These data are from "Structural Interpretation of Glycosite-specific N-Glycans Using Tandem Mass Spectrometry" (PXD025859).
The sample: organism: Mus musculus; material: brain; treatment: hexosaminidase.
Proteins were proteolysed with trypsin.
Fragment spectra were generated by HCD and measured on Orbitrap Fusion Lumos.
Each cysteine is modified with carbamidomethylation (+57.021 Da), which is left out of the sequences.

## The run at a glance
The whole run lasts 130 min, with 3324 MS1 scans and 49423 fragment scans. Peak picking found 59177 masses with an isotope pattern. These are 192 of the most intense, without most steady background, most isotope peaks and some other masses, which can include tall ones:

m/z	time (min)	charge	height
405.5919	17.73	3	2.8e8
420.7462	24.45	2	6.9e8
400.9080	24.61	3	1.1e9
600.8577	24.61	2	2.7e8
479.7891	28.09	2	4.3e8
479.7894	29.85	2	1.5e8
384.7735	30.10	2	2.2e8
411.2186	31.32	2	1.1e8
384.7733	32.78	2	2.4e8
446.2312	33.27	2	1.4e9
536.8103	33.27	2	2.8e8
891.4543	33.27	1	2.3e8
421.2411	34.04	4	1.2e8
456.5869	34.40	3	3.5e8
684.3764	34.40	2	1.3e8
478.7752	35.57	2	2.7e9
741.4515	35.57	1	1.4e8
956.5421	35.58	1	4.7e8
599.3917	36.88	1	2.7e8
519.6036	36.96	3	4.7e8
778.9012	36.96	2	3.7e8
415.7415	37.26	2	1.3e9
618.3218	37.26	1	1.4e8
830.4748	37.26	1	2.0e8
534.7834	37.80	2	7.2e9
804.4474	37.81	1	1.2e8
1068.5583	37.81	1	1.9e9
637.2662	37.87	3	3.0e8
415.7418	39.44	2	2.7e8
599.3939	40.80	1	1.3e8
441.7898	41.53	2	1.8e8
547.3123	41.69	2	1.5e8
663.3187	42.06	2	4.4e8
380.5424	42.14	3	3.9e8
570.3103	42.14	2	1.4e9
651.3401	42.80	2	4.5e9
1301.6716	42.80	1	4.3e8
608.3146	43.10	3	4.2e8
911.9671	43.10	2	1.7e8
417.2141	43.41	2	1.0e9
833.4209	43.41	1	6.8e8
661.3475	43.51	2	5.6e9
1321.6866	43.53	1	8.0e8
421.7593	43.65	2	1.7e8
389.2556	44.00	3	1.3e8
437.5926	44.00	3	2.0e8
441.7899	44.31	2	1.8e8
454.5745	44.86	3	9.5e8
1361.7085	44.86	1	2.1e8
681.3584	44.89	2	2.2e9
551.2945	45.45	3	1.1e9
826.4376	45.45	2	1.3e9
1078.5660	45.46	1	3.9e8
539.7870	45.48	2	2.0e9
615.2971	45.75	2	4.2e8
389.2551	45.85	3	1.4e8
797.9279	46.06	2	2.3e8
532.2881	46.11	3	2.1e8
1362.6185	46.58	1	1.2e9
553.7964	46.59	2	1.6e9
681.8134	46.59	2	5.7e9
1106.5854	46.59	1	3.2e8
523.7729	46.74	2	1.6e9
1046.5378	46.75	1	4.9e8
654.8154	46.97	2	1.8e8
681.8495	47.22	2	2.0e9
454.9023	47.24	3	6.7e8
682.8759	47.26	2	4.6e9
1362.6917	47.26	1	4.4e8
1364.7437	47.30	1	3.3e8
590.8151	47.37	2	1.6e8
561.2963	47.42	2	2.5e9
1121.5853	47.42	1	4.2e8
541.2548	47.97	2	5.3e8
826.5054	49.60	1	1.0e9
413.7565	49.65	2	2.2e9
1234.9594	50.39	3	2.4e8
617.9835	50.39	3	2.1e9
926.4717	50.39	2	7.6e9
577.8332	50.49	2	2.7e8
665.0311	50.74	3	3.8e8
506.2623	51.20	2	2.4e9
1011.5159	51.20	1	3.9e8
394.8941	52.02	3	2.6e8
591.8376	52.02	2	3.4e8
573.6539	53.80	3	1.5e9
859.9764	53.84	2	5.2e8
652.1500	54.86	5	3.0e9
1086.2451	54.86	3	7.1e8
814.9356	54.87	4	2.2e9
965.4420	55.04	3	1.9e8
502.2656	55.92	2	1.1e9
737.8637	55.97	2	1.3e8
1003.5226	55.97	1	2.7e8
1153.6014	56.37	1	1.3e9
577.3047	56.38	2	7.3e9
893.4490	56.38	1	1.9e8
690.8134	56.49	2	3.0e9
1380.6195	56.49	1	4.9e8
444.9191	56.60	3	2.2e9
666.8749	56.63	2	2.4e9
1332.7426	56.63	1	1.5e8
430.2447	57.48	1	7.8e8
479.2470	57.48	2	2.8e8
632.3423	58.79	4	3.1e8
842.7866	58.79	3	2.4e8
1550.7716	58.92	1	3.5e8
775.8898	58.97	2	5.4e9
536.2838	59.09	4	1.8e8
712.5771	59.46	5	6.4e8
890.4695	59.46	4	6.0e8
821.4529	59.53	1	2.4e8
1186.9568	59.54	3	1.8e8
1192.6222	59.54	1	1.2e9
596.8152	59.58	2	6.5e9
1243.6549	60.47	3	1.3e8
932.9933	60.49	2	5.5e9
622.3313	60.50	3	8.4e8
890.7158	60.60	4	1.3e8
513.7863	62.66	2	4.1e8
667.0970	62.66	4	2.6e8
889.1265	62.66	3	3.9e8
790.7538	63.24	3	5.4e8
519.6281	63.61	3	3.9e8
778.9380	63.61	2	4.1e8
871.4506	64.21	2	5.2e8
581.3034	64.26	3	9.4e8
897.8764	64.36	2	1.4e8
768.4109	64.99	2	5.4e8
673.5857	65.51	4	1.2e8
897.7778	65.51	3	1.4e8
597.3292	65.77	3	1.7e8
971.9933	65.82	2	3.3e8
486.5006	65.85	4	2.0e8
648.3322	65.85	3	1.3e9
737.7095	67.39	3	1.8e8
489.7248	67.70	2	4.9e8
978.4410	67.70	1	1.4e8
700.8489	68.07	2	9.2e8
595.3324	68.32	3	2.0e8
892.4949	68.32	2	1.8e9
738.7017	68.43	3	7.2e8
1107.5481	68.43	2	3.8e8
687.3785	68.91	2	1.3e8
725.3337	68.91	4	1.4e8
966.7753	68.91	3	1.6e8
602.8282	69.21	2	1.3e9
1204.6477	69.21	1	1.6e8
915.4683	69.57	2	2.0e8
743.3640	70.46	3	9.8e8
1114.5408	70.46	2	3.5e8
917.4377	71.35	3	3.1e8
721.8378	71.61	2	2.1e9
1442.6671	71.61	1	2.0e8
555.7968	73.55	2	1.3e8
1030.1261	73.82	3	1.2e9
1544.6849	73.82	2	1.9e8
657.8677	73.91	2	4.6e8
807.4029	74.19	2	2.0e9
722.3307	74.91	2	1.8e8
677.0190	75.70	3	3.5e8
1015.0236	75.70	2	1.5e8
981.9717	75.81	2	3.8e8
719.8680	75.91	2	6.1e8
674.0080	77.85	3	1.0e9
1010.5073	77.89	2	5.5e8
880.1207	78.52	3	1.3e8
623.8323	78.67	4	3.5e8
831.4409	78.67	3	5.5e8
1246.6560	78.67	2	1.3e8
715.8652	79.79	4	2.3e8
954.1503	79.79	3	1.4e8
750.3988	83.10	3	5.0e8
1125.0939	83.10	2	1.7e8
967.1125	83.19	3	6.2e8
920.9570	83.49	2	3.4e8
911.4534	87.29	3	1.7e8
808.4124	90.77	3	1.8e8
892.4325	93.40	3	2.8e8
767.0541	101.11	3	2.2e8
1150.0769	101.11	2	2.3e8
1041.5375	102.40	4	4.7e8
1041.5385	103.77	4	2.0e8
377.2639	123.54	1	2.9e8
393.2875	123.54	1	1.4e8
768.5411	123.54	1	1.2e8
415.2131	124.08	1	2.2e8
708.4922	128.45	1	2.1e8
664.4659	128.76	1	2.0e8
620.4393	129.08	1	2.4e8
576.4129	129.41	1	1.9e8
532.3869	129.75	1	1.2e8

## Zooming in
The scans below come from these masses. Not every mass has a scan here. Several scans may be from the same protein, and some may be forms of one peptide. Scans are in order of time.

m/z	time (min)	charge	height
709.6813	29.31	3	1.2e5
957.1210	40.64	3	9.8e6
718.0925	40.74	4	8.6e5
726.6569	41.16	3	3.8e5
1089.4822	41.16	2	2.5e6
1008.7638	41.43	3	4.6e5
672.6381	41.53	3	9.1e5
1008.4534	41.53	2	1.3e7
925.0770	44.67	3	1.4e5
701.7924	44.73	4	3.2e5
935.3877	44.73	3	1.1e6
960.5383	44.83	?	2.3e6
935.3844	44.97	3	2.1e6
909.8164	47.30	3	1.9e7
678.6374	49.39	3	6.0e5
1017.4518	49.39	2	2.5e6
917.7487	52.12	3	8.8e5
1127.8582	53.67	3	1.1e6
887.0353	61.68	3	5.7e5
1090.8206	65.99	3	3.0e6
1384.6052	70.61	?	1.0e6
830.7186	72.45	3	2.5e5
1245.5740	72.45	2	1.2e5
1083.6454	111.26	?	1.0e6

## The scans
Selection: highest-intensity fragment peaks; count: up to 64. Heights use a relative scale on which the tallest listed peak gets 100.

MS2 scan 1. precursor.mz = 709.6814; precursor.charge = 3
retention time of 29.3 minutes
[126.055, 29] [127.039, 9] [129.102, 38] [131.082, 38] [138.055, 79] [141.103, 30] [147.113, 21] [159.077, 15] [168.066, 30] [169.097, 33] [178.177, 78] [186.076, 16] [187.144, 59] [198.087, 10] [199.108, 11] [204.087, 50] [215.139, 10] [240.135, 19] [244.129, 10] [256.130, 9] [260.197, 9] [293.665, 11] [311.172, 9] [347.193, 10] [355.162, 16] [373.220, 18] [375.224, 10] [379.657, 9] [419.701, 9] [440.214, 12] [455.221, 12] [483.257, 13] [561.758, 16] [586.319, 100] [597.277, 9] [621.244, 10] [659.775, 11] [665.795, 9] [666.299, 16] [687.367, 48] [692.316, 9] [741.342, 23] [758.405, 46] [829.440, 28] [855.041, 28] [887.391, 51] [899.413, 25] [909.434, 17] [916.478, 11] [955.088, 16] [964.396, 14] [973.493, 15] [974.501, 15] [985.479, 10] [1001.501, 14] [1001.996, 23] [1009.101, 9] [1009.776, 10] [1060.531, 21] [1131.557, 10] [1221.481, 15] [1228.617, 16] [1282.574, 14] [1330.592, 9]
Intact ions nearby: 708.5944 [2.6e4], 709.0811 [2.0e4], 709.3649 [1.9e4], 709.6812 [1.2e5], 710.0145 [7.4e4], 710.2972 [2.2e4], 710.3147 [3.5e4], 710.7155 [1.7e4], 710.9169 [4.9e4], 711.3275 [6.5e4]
Candidates: {"SAPAADKEEPASGSAATPAAAEK": "secure"}
Protein: Myristoylated alanine-rich C-kinase substrate (Marcks, P26645)
Interpreted peaks: 586.319 (y6+) | 687.367 (y7+) | 758.405 (y8+) | 129.102 (y1-H2O+) | 131.082 (a2+) | 829.440 (y9+) | 899.413 (b9+) | 1060.531 (y12+) | 147.113 (y1+) | 240.135 (internal-APA) | 1228.617 (y14+) | 355.162 (internal-PAAD) | 974.501 (y11+ M+1) | 973.493 (y11+) | 159.077 (b2+) | 483.257 (internal-PAADK) | 440.214 (internal-PAAAE) | 916.478 (y10+) | 293.665 (y6++) | 1131.557 (y13+) | 244.129 (internal-AAT) | 347.193 (y3+) | 311.172 (internal-APAA) | 256.130 (b3+) | 597.277 (b13-H2O++)

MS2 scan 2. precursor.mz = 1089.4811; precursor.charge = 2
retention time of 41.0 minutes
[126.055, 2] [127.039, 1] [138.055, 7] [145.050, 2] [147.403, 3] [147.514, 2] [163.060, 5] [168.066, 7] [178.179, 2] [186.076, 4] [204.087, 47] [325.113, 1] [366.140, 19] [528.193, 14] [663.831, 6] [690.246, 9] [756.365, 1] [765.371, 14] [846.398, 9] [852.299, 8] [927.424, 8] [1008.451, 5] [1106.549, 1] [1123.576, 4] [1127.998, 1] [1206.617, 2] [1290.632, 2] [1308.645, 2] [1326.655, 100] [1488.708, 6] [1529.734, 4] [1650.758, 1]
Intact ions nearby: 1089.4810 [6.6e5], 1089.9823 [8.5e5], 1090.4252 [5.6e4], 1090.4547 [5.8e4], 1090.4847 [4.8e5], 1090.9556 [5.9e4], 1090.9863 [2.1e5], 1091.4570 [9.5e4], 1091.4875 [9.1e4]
Candidates: no reliable match

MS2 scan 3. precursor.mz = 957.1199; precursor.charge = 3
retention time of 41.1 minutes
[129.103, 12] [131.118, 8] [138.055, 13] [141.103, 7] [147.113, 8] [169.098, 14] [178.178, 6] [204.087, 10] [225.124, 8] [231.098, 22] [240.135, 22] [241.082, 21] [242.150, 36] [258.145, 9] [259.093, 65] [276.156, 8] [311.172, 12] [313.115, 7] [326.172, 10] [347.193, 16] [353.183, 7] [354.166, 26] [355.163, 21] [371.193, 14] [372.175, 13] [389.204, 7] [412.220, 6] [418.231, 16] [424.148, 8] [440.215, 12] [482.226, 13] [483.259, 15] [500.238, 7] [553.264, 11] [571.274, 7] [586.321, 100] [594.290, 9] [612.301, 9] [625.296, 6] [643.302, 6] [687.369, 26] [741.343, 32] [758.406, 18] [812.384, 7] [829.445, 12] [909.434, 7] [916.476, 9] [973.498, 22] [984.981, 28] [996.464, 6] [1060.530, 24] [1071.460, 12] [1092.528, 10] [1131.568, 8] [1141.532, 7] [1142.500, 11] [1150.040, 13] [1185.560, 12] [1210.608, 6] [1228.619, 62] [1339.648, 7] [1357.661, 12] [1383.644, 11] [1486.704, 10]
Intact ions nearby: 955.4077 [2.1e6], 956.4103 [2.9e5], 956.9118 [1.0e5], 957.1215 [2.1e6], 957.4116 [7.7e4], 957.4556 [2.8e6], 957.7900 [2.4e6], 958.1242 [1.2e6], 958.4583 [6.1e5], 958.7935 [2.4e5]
Compared with scan 1, the neutral mass is about 742.32 Da heavier. Shared peaks include that scan's y7+, y8+, y9+, y10+, y11+, y12+, y13+ and y14+.
Candidates: {"EELQAN(deam)GSAPAADKEEPASGSAATPAAAEK": "secure"}
Protein: Myristoylated alanine-rich C-kinase substrate (Marcks, P26645)
Interpreted peaks: 586.321 (y6+) | 259.093 (b2+) | 1228.619 (y14+) | 242.150 (internal-LQ) | 984.981 (y21++) | 687.369 (y7+) | 354.166 (b3-H2O+) | 1060.530 (y12+) | 231.098 (a2+) | 973.498 (y11+) | 240.135 (internal-APA) | 355.163 (internal-PAAD) | 241.082 (b2-H2O+) | 758.406 (y8+) | 418.231 (y4+) | 347.193 (y3+) | 483.259 (internal-PAADK) | 169.098 (internal-AP) | 371.193 (y8-NH3++) | 1150.040 (y25++) | 372.175 (b3+) | 482.226 (b4-H2O+) | 1357.661 (y15+) | 440.215 (internal-PAAAE) | 829.445 (y9+) | 311.172 (internal-APAA) | 1185.560 (y26++) | 129.103 (y1-H2O+) | 553.264 (b5-H2O+) | 1383.644 (b14+) | 1486.704 (y16+) | 1092.528 (y24++) | 916.476 (y10+) | 612.301 (internal-PAADKE) | 258.145 (y2-H2O+) | 276.156 (y2+) | 1131.568 (y13+) | 147.113 (y1+) | 141.103 (internal-AP-CO) | 500.238 (b4+) | 571.274 (b5+) | 1339.648 (y15-H2O+) | 1141.532 (y25-NH3++) | 1210.608 (y14-H2O+)

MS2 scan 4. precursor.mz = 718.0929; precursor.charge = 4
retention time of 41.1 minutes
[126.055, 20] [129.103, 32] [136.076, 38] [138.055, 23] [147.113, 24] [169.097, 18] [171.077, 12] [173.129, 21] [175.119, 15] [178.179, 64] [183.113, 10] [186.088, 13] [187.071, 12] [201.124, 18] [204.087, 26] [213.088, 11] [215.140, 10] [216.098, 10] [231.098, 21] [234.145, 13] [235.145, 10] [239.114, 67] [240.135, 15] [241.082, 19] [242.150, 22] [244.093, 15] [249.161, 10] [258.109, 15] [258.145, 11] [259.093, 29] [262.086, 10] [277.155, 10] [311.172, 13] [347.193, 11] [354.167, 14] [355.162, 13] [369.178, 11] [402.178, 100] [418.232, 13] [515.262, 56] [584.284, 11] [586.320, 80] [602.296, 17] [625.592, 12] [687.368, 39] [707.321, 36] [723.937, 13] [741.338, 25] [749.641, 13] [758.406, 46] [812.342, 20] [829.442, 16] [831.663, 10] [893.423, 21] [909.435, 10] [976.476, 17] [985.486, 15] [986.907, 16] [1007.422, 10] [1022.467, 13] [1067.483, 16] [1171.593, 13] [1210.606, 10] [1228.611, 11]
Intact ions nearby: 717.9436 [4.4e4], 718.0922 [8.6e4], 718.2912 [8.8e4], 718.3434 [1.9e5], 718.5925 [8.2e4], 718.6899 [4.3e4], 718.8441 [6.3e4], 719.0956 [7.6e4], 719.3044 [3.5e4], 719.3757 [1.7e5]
Same neutral mass as scan 3, at another charge and at about the same time. Shared peaks include that scan's y1+, y3+, y4+, y6+, y7+, y8+, y9+ and y14+.
Candidates: {"EELQAN(deam)GSAPAADKEEPASGSAATPAAAEK": "favoured", "EELQ(deam)ANGSAPAADKEEPASGSAATPAAAEK": "outside chance"}
Protein: Myristoylated alanine-rich C-kinase substrate (Marcks, P26645)
Interpreted peaks, taking the likeliest candidate: 586.320 (y6+) | 758.406 (y8+) | 687.368 (y7+) | 129.103 (y1-H2O+) | 259.093 (b2+) | 147.113 (y1+) | 231.098 (a2+) | 812.342 (b8-H2O+) | 241.082 (b2-H2O+) | 976.476 (y21-NH3++) | 829.442 (y9+) | 258.109 (internal-AAD) | 244.093 (internal-AN(deam)G) | 240.135 (internal-APA) | 354.167 (b3-H2O+) | 418.232 (y4+) | 355.162 (internal-PAAD) | 311.172 (internal-APAA) | 347.193 (y3+) | 1228.611 (y14+) | 258.145 (y2-H2O+) | 1210.606 (y14-H2O+) | 216.098 (internal-GSA)

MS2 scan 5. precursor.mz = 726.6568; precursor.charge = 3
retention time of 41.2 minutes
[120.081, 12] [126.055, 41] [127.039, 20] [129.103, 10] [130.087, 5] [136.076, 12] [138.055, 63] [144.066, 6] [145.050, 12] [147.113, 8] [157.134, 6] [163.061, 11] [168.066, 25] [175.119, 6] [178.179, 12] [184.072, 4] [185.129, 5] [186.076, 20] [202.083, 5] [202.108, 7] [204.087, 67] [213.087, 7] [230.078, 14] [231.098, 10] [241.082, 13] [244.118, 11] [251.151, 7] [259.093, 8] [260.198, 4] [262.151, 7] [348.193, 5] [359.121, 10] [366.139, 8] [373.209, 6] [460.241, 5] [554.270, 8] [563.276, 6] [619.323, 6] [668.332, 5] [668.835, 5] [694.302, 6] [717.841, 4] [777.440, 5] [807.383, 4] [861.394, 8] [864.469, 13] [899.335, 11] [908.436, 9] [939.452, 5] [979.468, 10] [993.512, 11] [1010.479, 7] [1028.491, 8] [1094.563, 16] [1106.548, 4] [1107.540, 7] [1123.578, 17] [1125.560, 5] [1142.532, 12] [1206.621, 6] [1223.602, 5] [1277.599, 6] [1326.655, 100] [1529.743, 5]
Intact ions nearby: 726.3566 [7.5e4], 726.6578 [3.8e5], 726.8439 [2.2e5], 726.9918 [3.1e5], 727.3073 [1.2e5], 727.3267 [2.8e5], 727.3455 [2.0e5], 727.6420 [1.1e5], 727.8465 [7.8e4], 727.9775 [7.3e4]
Candidates: {"LAYATIN(HexNAc2Hex4)DSR": "probable"}
Protein: A-type potassium channel modulatory protein DPP6 (Dpp6, Q9Z218)
Interpreted peaks: 1326.655 (Y1+) | 204.087 (oxonium HexNAc) | 138.055 (oxonium HexNAc fragment) | 168.066 (oxonium HexNAc-2H2O) | 186.076 (oxonium HexNAc-H2O) | 1123.578 (Y0+) | 230.078 (internal-ND) | 136.076 (immonium Y) | 366.139 (oxonium HexHexNAc) | 262.151 (y2+) | 1010.479 (y9+) | 144.066 (oxonium HexNAc fragment) | 157.134 (a2+) | 175.119 (y1+) | 939.452 (y8+) | 348.193 (b3+) | 1529.743 (Y2+) | 202.083 (internal-ND-CO) | 185.129 (b2+)

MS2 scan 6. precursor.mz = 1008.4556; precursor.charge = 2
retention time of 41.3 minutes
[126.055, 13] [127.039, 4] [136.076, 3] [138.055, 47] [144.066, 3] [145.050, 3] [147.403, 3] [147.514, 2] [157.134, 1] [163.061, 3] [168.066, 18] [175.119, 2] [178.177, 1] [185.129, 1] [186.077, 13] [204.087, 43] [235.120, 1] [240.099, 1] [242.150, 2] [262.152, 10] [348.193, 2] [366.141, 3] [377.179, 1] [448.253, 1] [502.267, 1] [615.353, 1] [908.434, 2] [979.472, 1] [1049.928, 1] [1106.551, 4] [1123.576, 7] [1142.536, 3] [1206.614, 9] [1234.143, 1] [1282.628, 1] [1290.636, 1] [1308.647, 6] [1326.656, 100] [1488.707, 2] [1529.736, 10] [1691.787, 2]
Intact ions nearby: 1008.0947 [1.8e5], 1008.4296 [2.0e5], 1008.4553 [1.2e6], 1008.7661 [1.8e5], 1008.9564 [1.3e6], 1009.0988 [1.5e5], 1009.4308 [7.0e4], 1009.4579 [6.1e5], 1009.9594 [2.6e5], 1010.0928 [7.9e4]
Candidates: {"LAYATIN(HexNAc2Hex3)DSR": "probable"}
Protein: A-type potassium channel modulatory protein DPP6 (Dpp6, Q9Z218)
Interpreted peaks: 1326.656 (Y1+) | 138.055 (oxonium HexNAc fragment) | 204.087 (oxonium HexNAc) | 168.066 (oxonium HexNAc-2H2O) | 186.077 (oxonium HexNAc-H2O) | 262.152 (y2+) | 1529.736 (Y2+) | 1123.576 (Y0+) | 136.076 (immonium Y) | 144.066 (oxonium HexNAc fragment) | 366.141 (oxonium HexHexNAc) | 175.119 (y1+) | 348.193 (b3+) | 1691.787 (Y3+) | 502.267 (b5-H2O+) | 615.353 (b6-H2O+) | 157.134 (a2+) | 185.129 (b2+) | 377.179 (y3+)

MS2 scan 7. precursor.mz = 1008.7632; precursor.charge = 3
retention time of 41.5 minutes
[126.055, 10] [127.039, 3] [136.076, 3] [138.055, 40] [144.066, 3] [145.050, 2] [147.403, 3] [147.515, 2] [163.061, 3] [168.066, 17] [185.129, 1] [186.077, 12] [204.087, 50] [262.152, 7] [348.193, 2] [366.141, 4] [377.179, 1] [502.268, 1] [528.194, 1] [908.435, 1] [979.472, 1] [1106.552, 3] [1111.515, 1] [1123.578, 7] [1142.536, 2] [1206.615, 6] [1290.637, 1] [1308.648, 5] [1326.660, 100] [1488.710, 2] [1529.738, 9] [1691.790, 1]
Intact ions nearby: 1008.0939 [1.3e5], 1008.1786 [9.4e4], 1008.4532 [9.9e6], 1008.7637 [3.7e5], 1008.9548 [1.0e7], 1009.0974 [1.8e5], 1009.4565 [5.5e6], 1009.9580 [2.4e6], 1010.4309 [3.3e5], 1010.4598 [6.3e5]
Candidates: {"LAYATINDSR, glycosylated (about 1899 Da of glycan, composition uncertain), taking the precursor as the M+2 isotope peak": "probable"}
Protein: A-type potassium channel modulatory protein DPP6 (Dpp6, Q9Z218)
Interpreted peaks: 1326.660 (Y1+) | 204.087 (oxonium HexNAc) | 138.055 (oxonium HexNAc fragment) | 168.066 (oxonium HexNAc-2H2O) | 186.077 (oxonium HexNAc-H2O) | 1529.738 (Y2+) | 262.152 (y2+) | 1123.578 (Y0+) | 366.141 (oxonium HexHexNAc) | 136.076 (immonium Y) | 144.066 (oxonium HexNAc fragment) | 348.193 (b3+) | 1691.790 (Y3+) | 185.129 (b2+) | 502.268 (b5-H2O+) | 528.194 (oxonium Hex2HexNAc) | 377.179 (y3+)

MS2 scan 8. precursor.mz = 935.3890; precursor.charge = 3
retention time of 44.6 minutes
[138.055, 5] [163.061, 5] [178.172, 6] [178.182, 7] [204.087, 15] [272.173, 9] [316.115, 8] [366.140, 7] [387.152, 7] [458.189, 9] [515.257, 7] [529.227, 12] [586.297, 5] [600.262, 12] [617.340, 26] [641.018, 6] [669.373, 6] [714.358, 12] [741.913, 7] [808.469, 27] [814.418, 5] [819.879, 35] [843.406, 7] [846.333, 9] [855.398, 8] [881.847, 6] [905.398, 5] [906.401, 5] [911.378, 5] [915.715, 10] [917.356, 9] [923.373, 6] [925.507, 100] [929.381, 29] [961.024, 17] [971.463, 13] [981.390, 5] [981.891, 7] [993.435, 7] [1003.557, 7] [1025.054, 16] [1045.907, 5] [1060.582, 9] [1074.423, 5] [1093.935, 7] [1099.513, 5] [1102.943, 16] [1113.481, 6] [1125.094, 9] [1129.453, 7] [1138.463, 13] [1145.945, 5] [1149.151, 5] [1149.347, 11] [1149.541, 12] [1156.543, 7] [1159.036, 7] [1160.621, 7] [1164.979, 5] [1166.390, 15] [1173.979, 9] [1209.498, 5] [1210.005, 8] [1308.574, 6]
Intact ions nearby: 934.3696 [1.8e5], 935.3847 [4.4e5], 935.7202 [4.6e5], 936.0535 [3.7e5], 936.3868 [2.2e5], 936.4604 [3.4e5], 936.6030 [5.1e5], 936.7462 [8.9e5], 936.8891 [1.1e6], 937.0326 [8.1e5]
Candidates: {"DEAAAAAGGEGAAAPGEQAGGAGAEGAAGGEPR plus an iron(III) ion in place of three protons (+52.911 Da), site not determined": "probable"}
Protein: Myristoylated alanine-rich C-kinase substrate (Marcks, P26645)
Interpreted peaks: 929.381 (precursor-H2O+++) | 1102.943 (y26++) | 1138.463 (y27++) | 971.463 (y11+) | 714.358 (y8+) | 529.227 (b6+) | 600.262 (b7+) | 846.333 (y19++) | 458.189 (b5+) | 1173.979 (y28++) | 272.173 (y2+) | 316.115 (b3+) | 1210.005 (y29++ M+1) | 387.152 (b4+) | 1156.543 (y14+) | 1129.453 (y27-H2O++) | 981.891 (y23++ M+1) | 515.257 (y5+) | 1093.935 (y26-H2O++) | 843.406 (y9+) | 881.847 (y20++) | 1113.481 (b14+) | 1045.907 (y24++) | 1074.423 (y25++) | 1209.498 (y29++) | 981.390 (y23++) | 1164.979 (y28-H2O++) | 1099.513 (y13+) | 586.297 (y6+)

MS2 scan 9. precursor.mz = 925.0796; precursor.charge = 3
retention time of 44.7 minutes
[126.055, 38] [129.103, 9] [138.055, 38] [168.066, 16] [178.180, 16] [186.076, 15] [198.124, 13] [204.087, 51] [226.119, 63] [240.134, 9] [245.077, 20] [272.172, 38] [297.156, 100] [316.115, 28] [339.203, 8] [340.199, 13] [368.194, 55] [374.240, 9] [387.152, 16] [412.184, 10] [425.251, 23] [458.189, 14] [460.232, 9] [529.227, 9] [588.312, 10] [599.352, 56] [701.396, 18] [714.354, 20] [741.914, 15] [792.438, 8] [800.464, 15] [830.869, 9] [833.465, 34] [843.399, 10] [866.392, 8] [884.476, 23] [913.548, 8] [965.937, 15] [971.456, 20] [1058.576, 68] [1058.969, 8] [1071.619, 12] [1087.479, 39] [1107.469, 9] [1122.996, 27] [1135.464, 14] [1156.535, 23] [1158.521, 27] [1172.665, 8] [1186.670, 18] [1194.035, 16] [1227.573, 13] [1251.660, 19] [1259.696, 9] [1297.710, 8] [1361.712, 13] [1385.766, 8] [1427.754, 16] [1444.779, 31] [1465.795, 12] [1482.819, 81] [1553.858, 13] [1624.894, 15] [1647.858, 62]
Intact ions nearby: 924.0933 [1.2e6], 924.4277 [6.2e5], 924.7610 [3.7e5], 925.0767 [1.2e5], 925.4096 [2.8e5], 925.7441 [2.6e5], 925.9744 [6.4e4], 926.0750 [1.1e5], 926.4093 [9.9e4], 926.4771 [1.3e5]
Compared with scan 8, the neutral mass is about 30.93 Da lighter. Shared peaks include scan 8's b4+, b5+, b6+, y2+, y8+, y9+, y11+ and y14+. Moved by the same mass, divided by the ion's charge: that scan's y19++ to 830.869, y20++ to 866.392, y23++ to 965.937, y25++ to 1058.969, y26++ to 1087.479.
Candidates: {"DEAAAAAGGEGAAAPGEQAGGAGAEGAAGGEPR + a sodium ion in place of a proton (+21.982 Da) (site open)": "probable"}
Protein: Myristoylated alanine-rich C-kinase substrate (Marcks, P26645)
Interpreted peaks: 297.156 (internal-AAPG) | 226.119 (internal-APG) | 1087.479 (y26++) | 272.172 (y2+) | 316.115 (b3+) | 1158.521 (y28++) | 1122.996 (y27++) | 1156.535 (y14+) | 245.077 (b2+) | 971.456 (y11+) | 714.354 (y8+) | 1194.035 (y29++) | 387.152 (b4+) | 965.937 (y23++) | 458.189 (b5+) | 1227.573 (y15+) | 843.399 (y9+) | 830.869 (y19++) | 240.134 (internal-AAP) | 529.227 (b6+) | 1058.969 (y25++) | 866.392 (y20++)

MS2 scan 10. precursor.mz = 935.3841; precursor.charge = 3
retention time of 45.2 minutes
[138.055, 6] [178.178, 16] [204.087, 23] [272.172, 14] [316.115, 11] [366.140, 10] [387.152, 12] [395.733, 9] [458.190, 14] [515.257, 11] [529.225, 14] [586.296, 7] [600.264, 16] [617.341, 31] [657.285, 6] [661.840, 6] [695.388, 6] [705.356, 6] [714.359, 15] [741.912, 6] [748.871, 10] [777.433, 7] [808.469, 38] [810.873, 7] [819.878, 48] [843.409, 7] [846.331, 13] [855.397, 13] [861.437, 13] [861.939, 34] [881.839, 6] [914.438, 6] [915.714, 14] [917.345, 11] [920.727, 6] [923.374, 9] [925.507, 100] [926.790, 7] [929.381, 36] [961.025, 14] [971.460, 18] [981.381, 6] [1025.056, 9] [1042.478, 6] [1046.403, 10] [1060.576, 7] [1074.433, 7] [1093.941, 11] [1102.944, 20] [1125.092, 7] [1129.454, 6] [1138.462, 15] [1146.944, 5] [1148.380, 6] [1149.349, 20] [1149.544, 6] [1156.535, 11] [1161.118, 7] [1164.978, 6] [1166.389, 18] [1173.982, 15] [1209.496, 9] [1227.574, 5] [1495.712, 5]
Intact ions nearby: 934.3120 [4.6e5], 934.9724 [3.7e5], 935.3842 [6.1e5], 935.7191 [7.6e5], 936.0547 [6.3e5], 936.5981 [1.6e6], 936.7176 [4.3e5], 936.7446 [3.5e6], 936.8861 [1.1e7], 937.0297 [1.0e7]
Same precursor as scan 8. A modification may sit on another residue here, which would move the fragments between the two sites. Shared peaks include that scan's y8+, y11+, y14+, y25++, y26++, y27++, y28++ and y29++.
Candidates: {"DEAAAAAGGEGAAAPGEQAGGAGAEGAAGGEPR + an iron(III) ion in place of three protons (+52.911 Da) (site open)": "probable"}
Protein: Myristoylated alanine-rich C-kinase substrate (Marcks, P26645)
Interpreted peaks: 819.878 (y19++) | 929.381 (precursor-H2O+++) | 1102.944 (y26++) | 1166.389 (b14+) | 971.460 (y11+) | 600.264 (b7+) | 714.359 (y8+) | 1138.462 (y27++) | 1173.982 (y28++) | 272.172 (y2+) | 458.190 (b5+) | 529.225 (b6+) | 855.397 (y20++) | 387.152 (b4+) | 515.257 (y5+) | 1156.535 (y14+) | 1093.941 (y26-H2O++) | 316.115 (b3+) | 1209.496 (y29++) | 1074.433 (y25++) | 810.873 (y19-H2O++) | 586.296 (y6+) | 1129.454 (y27-H2O++) | 1164.978 (y28-H2O++) | 914.438 (y10+) | 1148.380 (b14-H2O+) | 657.285 (b8+) | 1227.574 (y15+)

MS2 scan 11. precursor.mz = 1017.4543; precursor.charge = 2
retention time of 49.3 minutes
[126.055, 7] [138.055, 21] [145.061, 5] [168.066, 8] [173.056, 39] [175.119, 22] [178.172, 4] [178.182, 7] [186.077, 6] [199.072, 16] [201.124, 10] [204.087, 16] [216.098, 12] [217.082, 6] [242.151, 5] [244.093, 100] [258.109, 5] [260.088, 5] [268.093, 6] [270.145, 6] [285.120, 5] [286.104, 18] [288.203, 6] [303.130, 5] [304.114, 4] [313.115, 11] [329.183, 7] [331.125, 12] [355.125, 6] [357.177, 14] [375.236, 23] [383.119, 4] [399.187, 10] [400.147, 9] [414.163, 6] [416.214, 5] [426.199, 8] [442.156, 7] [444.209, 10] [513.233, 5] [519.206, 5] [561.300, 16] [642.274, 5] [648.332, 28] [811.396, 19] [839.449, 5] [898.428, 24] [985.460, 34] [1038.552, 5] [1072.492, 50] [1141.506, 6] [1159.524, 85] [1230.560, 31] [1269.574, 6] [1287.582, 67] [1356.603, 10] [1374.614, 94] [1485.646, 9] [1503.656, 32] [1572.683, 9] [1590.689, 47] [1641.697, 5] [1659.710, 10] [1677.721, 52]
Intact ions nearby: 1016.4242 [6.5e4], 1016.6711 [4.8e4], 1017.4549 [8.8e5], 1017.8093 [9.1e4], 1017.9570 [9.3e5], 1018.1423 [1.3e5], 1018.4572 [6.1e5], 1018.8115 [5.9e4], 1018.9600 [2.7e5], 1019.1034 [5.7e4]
Candidates: {"DGALSSESGASSSSYSGESLR": "secure"}
Protein: Coiled-coil domain-containing protein 177 (Ccdc177, Q3UHB8)
Interpreted peaks: 244.093 (b3+) | 1374.614 (y14+) | 1159.524 (y11+) | 1287.582 (y13+) | 1677.721 (y17+) | 1072.492 (y10+) | 1590.689 (y16+) | 173.056 (b2+) | 985.460 (y9+) | 1503.656 (y15+) | 1230.560 (y12+) | 648.332 (y6+) | 898.428 (y8+) | 375.236 (y3+) | 175.119 (y1+) | 811.396 (y7+) | 286.104 (internal-SSE-H2O) | 561.300 (y5+) | 199.072 (internal-SE-H2O) | 357.177 (b4+) | 216.098 (a3+) | 1659.710 (y17-H2O+) | 1356.603 (y14-H2O+) | 444.209 (b5+) | 201.124 (internal-LS) | 1485.646 (y15-H2O+) | 1572.683 (y16-H2O+) | 426.199 (b5-H2O+) | 329.183 (a4+) | 1269.574 (y13-H2O+) | 217.082 (internal-SE) | 1141.506 (y11-H2O+) | 288.203 (y2+) | 513.233 (b6-H2O+) | 416.214 (a5+) | 145.061 (a2+) | 303.130 (internal-SGAS) | 642.274 (b7-H2O+) | 242.151 (internal-GAL) | 304.114 (internal-SSE)

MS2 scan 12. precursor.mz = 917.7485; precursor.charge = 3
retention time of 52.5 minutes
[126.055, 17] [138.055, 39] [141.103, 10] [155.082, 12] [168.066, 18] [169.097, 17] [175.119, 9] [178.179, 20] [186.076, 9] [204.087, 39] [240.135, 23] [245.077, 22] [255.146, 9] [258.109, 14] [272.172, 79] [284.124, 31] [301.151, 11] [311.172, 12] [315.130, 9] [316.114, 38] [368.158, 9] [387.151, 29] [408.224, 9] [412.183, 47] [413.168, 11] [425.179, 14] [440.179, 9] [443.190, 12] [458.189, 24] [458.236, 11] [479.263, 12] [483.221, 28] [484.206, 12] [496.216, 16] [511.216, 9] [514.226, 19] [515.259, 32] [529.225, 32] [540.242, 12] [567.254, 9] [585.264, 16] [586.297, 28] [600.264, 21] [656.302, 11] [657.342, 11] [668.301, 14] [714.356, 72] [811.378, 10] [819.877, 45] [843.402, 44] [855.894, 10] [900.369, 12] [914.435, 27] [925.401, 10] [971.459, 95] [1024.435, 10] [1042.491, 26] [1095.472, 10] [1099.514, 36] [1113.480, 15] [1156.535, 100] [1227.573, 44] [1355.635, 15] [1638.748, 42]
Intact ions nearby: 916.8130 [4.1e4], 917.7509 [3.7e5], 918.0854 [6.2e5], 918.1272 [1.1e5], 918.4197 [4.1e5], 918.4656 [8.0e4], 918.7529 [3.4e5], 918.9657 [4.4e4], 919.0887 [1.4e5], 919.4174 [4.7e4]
Against scan 9, this peptide measures about 21.99 Da lighter. Shared peaks include scan 9's b5+, b6+, y2+, y8+, y9+, y11+, y14+ and y15+. Moved by the same mass, divided by the ion's charge: scan 9's y19++ to 819.877.
Candidates: {"DEAAAAAGGEGAAAPGEQAGGAGAEGAAGGEPR": "secure"}
Protein: Myristoylated alanine-rich C-kinase substrate (Marcks, P26645)
Interpreted peaks: 1156.535 (y14+) | 971.459 (y11+) | 272.172 (y2+) | 714.356 (y8+) | 412.183 (internal-PGEQ) | 819.877 (y19++) | 1227.573 (y15+) | 843.402 (y9+) | 1638.748 (y19+) | 316.114 (b3+) | 1099.514 (y13+) | 529.225 (b6+) | 515.259 (y5+) | 284.124 (internal-PGE) | 387.151 (b4+) | 586.297 (y6+) | 483.221 (internal-PGEQA) | 914.435 (y10+) | 1042.491 (y12+) | 458.189 (b5+) | 240.135 (internal-AAP) | 245.077 (b2+) | 600.264 (b7+) | 169.097 (internal-AP) | 1113.480 (b14+) | 1355.635 (y16+) | 258.109 (internal-EQ) | 900.369 (b11+) | 540.242 (internal-PGEQAG) | 311.172 (internal-AAAP) | 155.082 (internal-PG) | 458.236 (y4+) | 1095.472 (b14-H2O+) | 1024.435 (b13-H2O+) | 141.103 (internal-AP-CO) | 511.216 (b6-H2O+) | 440.179 (b5-H2O+) | 175.119 (y1+) | 255.146 (y2-NH3+) | 315.130 (internal-GEQ)

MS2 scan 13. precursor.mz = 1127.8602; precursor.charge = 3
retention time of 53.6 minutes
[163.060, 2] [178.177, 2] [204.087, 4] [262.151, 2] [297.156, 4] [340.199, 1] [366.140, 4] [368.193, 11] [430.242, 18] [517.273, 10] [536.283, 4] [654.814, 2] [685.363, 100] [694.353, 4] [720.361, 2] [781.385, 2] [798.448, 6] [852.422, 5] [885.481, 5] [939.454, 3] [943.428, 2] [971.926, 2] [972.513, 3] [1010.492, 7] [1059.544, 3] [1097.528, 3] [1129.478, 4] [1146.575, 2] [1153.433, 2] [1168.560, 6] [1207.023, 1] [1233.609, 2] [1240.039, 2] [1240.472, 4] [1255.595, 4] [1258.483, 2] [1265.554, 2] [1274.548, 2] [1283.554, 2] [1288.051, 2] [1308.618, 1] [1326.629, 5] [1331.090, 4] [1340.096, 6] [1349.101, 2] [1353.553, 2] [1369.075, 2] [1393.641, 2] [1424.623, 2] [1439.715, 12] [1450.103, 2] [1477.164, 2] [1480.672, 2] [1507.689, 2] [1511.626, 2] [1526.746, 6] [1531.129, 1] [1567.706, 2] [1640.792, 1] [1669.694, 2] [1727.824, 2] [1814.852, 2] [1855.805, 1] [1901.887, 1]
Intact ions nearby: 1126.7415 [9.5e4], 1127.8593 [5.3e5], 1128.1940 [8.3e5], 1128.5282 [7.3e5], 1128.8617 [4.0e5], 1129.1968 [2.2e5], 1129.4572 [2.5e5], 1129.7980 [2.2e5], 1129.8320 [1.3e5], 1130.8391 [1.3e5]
Candidates: {"GPAAAPASASASASASALSGGSSSSCSSSSSLPASPASR": "secure"}
Protein: Coiled-coil domain-containing protein 177 (Ccdc177, Q3UHB8)
Interpreted peaks: 685.363 (y7+) | 430.242 (y4+) | 1439.715 (b18+) | 368.193 (b5+) | 517.273 (y5+) | 1010.492 (b13+) | 1168.560 (b15+) | 798.448 (y8+) | 1526.746 (b19+) | 852.422 (b11+) | 1326.629 (b17+) | 885.481 (y9+) | 694.353 (b9+) | 536.283 (b7+) | 297.156 (b4+) | 1255.595 (b16+) | 972.513 (y10+) | 1059.544 (y11+) | 1097.528 (b14+) | 939.454 (b12+) | 1507.689 (y34++) | 1233.609 (y13+) | 781.385 (b10+) | 971.926 (y21++) | 1146.575 (y12+) | 1567.706 (y16+) | 262.151 (y2+) | 1480.672 (y15+) | 1727.824 (b22+) | 1393.641 (y14+) | 1814.852 (b23+) | 340.199 (a5+) | 1901.887 (b24+) | 1640.792 (b21+) | 1308.618 (b17-H2O+) | 1855.805 (y20+)

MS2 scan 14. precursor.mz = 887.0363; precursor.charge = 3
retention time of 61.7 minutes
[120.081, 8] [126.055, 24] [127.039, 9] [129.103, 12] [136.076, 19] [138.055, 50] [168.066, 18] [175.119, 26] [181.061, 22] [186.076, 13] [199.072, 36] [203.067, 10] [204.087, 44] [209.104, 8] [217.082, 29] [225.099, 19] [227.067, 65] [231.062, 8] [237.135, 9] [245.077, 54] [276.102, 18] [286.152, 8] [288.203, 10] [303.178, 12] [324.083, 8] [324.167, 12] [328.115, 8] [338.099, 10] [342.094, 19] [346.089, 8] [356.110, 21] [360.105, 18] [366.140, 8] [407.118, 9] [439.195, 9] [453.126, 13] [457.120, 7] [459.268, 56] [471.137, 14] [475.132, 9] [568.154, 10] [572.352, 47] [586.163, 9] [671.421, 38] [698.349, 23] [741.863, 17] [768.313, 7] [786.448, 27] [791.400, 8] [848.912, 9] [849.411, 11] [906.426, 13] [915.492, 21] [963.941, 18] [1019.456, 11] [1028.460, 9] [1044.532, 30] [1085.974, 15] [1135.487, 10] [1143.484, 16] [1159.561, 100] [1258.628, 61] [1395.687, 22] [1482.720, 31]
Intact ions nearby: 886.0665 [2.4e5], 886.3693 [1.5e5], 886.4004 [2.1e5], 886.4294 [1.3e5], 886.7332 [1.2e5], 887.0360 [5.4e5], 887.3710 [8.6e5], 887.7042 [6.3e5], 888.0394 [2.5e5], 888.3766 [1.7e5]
Candidates: {"EDEDDEDDDVSHVDEEDVLGVQR": "secure"}
Protein: Peroxisomal membrane protein PEX14 (Pex14, Q9R0A0)
Interpreted peaks: 1159.561 (y10+) | 227.067 (b2-H2O+) | 1258.628 (y11+) | 459.268 (y4+) | 245.077 (b2+) | 572.352 (y5+) | 671.421 (y6+) | 1482.720 (y13+) | 1044.532 (y9+) | 217.082 (a2+) | 786.448 (y7+) | 175.119 (y1+) | 698.349 (y12++) | 1395.687 (y12+) | 356.110 (b3-H2O+) | 915.492 (y8+) | 225.099 (internal-SH) | 342.094 (internal-DED-H2O) | 963.941 (y17++) | 360.105 (internal-DED) | 741.863 (y13++) | 1143.484 (y20++) | 1085.974 (y19++) | 471.137 (b4-H2O+) | 906.426 (y16++) | 324.167 (internal-VSH) | 303.178 (y2+) | 849.411 (y15++ M+1) | 1019.456 (y18-H2O++) | 203.067 (internal-DD-CO) | 439.195 (internal-DVSH) | 586.163 (b5-H2O+) | 848.912 (y15++) | 475.132 (internal-DEDD) | 237.135 (internal-HV) | 1028.460 (y18++) | 346.089 (internal-DDD) | 286.152 (y2-NH3+) | 791.400 (y14++) | 231.062 (internal-DD)

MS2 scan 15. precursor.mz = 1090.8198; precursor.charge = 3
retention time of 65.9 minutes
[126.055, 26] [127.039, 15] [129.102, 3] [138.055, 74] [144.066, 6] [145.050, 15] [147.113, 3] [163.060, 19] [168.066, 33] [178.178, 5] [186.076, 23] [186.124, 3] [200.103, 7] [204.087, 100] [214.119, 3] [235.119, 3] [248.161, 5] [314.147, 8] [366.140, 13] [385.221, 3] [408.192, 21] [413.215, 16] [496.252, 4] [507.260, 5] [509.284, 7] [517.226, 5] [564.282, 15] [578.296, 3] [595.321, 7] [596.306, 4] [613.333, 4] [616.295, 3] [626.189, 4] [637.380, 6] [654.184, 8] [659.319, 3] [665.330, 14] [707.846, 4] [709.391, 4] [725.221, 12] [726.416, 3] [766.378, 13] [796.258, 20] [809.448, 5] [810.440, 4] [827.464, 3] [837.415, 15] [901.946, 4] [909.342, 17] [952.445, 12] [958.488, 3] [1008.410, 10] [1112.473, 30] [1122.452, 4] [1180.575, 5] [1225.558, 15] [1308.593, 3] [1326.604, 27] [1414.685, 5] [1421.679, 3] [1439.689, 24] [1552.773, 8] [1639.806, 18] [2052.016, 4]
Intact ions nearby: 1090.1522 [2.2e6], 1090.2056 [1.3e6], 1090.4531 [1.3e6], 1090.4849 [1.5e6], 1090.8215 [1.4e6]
Candidates: no confident match

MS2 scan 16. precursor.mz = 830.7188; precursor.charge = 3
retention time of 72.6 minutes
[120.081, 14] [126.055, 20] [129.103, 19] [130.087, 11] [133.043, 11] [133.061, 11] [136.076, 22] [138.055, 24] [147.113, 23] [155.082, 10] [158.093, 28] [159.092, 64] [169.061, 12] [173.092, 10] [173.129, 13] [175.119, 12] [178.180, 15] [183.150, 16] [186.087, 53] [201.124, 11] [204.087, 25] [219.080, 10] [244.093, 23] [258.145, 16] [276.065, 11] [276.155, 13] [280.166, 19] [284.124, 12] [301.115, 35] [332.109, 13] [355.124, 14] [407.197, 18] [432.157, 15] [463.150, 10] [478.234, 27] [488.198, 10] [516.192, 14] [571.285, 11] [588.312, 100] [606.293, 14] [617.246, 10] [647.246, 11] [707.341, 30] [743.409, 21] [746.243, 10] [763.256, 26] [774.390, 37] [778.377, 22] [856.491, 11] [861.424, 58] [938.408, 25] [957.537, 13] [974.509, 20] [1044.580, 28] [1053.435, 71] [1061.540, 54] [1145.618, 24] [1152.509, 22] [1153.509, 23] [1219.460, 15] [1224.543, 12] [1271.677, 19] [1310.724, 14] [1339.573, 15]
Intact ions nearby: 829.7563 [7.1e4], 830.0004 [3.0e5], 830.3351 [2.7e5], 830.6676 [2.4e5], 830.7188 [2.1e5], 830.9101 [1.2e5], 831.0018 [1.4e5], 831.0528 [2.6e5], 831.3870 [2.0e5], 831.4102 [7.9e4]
Candidates: {"ATETAEEEDDQPLSLSWPTNTR": "probable"}
Protein: Sodium/potassium/calcium exchanger 2 (Slc24a2, Q8BUN9)
Interpreted peaks: 588.312 (y5+) | 159.092 (immonium W) | 861.424 (y7+) | 1061.540 (y9+) | 774.390 (y6+) | 158.093 (y1-NH3+) | 974.509 (y8+) | 1271.677 (y11+) | 1219.460 (b11+) | 175.119 (y1+) | 284.124 (b3-H2O+) | 571.285 (y5-NH3+) | 155.082 (b2-H2O+) | 173.092 (b2+)
Looks chimeric with: NADMSEDMQQDAVDCATQAMEK, charge 3, m/z 830.00; its peaks: 147.113 (y1+) | 186.087 (b2+) | 276.155 (y2+) | 301.115 (b3+) | 407.197 (y3+) | 432.157 (b4+) | 478.234 (y4+) | 606.293 (y5+) | 707.341 (y6+) | 763.256 (b7+) | 778.377 (y7+) | 938.408 (y8+) | 1053.435 (y9+) | 1152.509 (y10+)

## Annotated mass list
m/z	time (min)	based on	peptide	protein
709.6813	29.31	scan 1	SAPAADKEEPASGSAATPAAAEK	Marcks
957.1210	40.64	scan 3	EELQAN(deam)GSAPAADKEEPASGSAATPAAAEK	Marcks
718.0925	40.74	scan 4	EELQAN(deam)GSAPAADKEEPASGSAATPAAAEK (site uncertain)	Marcks
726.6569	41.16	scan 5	LAYATIN(HexNAc2Hex4)DSR	Dpp6
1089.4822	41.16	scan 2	not assigned	-
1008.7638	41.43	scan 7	LAYATINDSR carrying about 1899 Da of N-glycan of unsettled composition, taking the precursor as the M+2 isotope peak	Dpp6
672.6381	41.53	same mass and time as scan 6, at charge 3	LAYATIN(HexNAc2Hex3)DSR	Dpp6
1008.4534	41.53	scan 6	LAYATIN(HexNAc2Hex3)DSR	Dpp6
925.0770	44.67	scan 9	DEAAAAAGGEGAAAPGEQAGGAGAEGAAGGEPR, carrying a sodium ion in place of a proton (+21.982 Da) at an undetermined site	Marcks
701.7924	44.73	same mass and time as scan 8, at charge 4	DEAAAAAGGEGAAAPGEQAGGAGAEGAAGGEPR with an iron(III) ion in place of three protons (+52.911 Da); the site is not settled	Marcks
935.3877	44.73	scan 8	DEAAAAAGGEGAAAPGEQAGGAGAEGAAGGEPR plus an iron(III) ion in place of three protons (+52.911 Da), site not determined	Marcks
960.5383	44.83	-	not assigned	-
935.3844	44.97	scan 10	DEAAAAAGGEGAAAPGEQAGGAGAEGAAGGEPR and an iron(III) ion in place of three protons (+52.911 Da), position not fixed by the fragments	Marcks
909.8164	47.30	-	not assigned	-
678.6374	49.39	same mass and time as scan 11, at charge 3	DGALSSESGASSSSYSGESLR	Ccdc177
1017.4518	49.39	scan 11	DGALSSESGASSSSYSGESLR	Ccdc177
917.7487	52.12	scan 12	DEAAAAAGGEGAAAPGEQAGGAGAEGAAGGEPR	Marcks
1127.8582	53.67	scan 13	GPAAAPASASASASASALSGGSSSSCSSSSSLPASPASR	Ccdc177
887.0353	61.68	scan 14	EDEDDEDDDVSHVDEEDVLGVQR	Pex14
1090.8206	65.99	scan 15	not assigned	-
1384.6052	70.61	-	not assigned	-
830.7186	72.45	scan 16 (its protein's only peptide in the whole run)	ATETAEEEDDQPLSLSWPTNTR	Slc24a2 (rests on one peptide)
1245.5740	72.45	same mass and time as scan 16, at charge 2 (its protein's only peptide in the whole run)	ATETAEEEDDQPLSLSWPTNTR	Slc24a2 (rests on one peptide)
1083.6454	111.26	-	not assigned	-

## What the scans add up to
- Scans 1, 3, 4, 8, 9, 10 and 12: 3 peptides of Myristoylated alanine-rich C-kinase substrate (Marcks, P26645). These scans cover residues 56-85 and 187-219 of its 309 residues.
- Scans 11 and 13: 2 peptides of Coiled-coil domain-containing protein 177 (Ccdc177, Q3UHB8). These scans cover residues 165-203 and 240-260 of its 706 residues.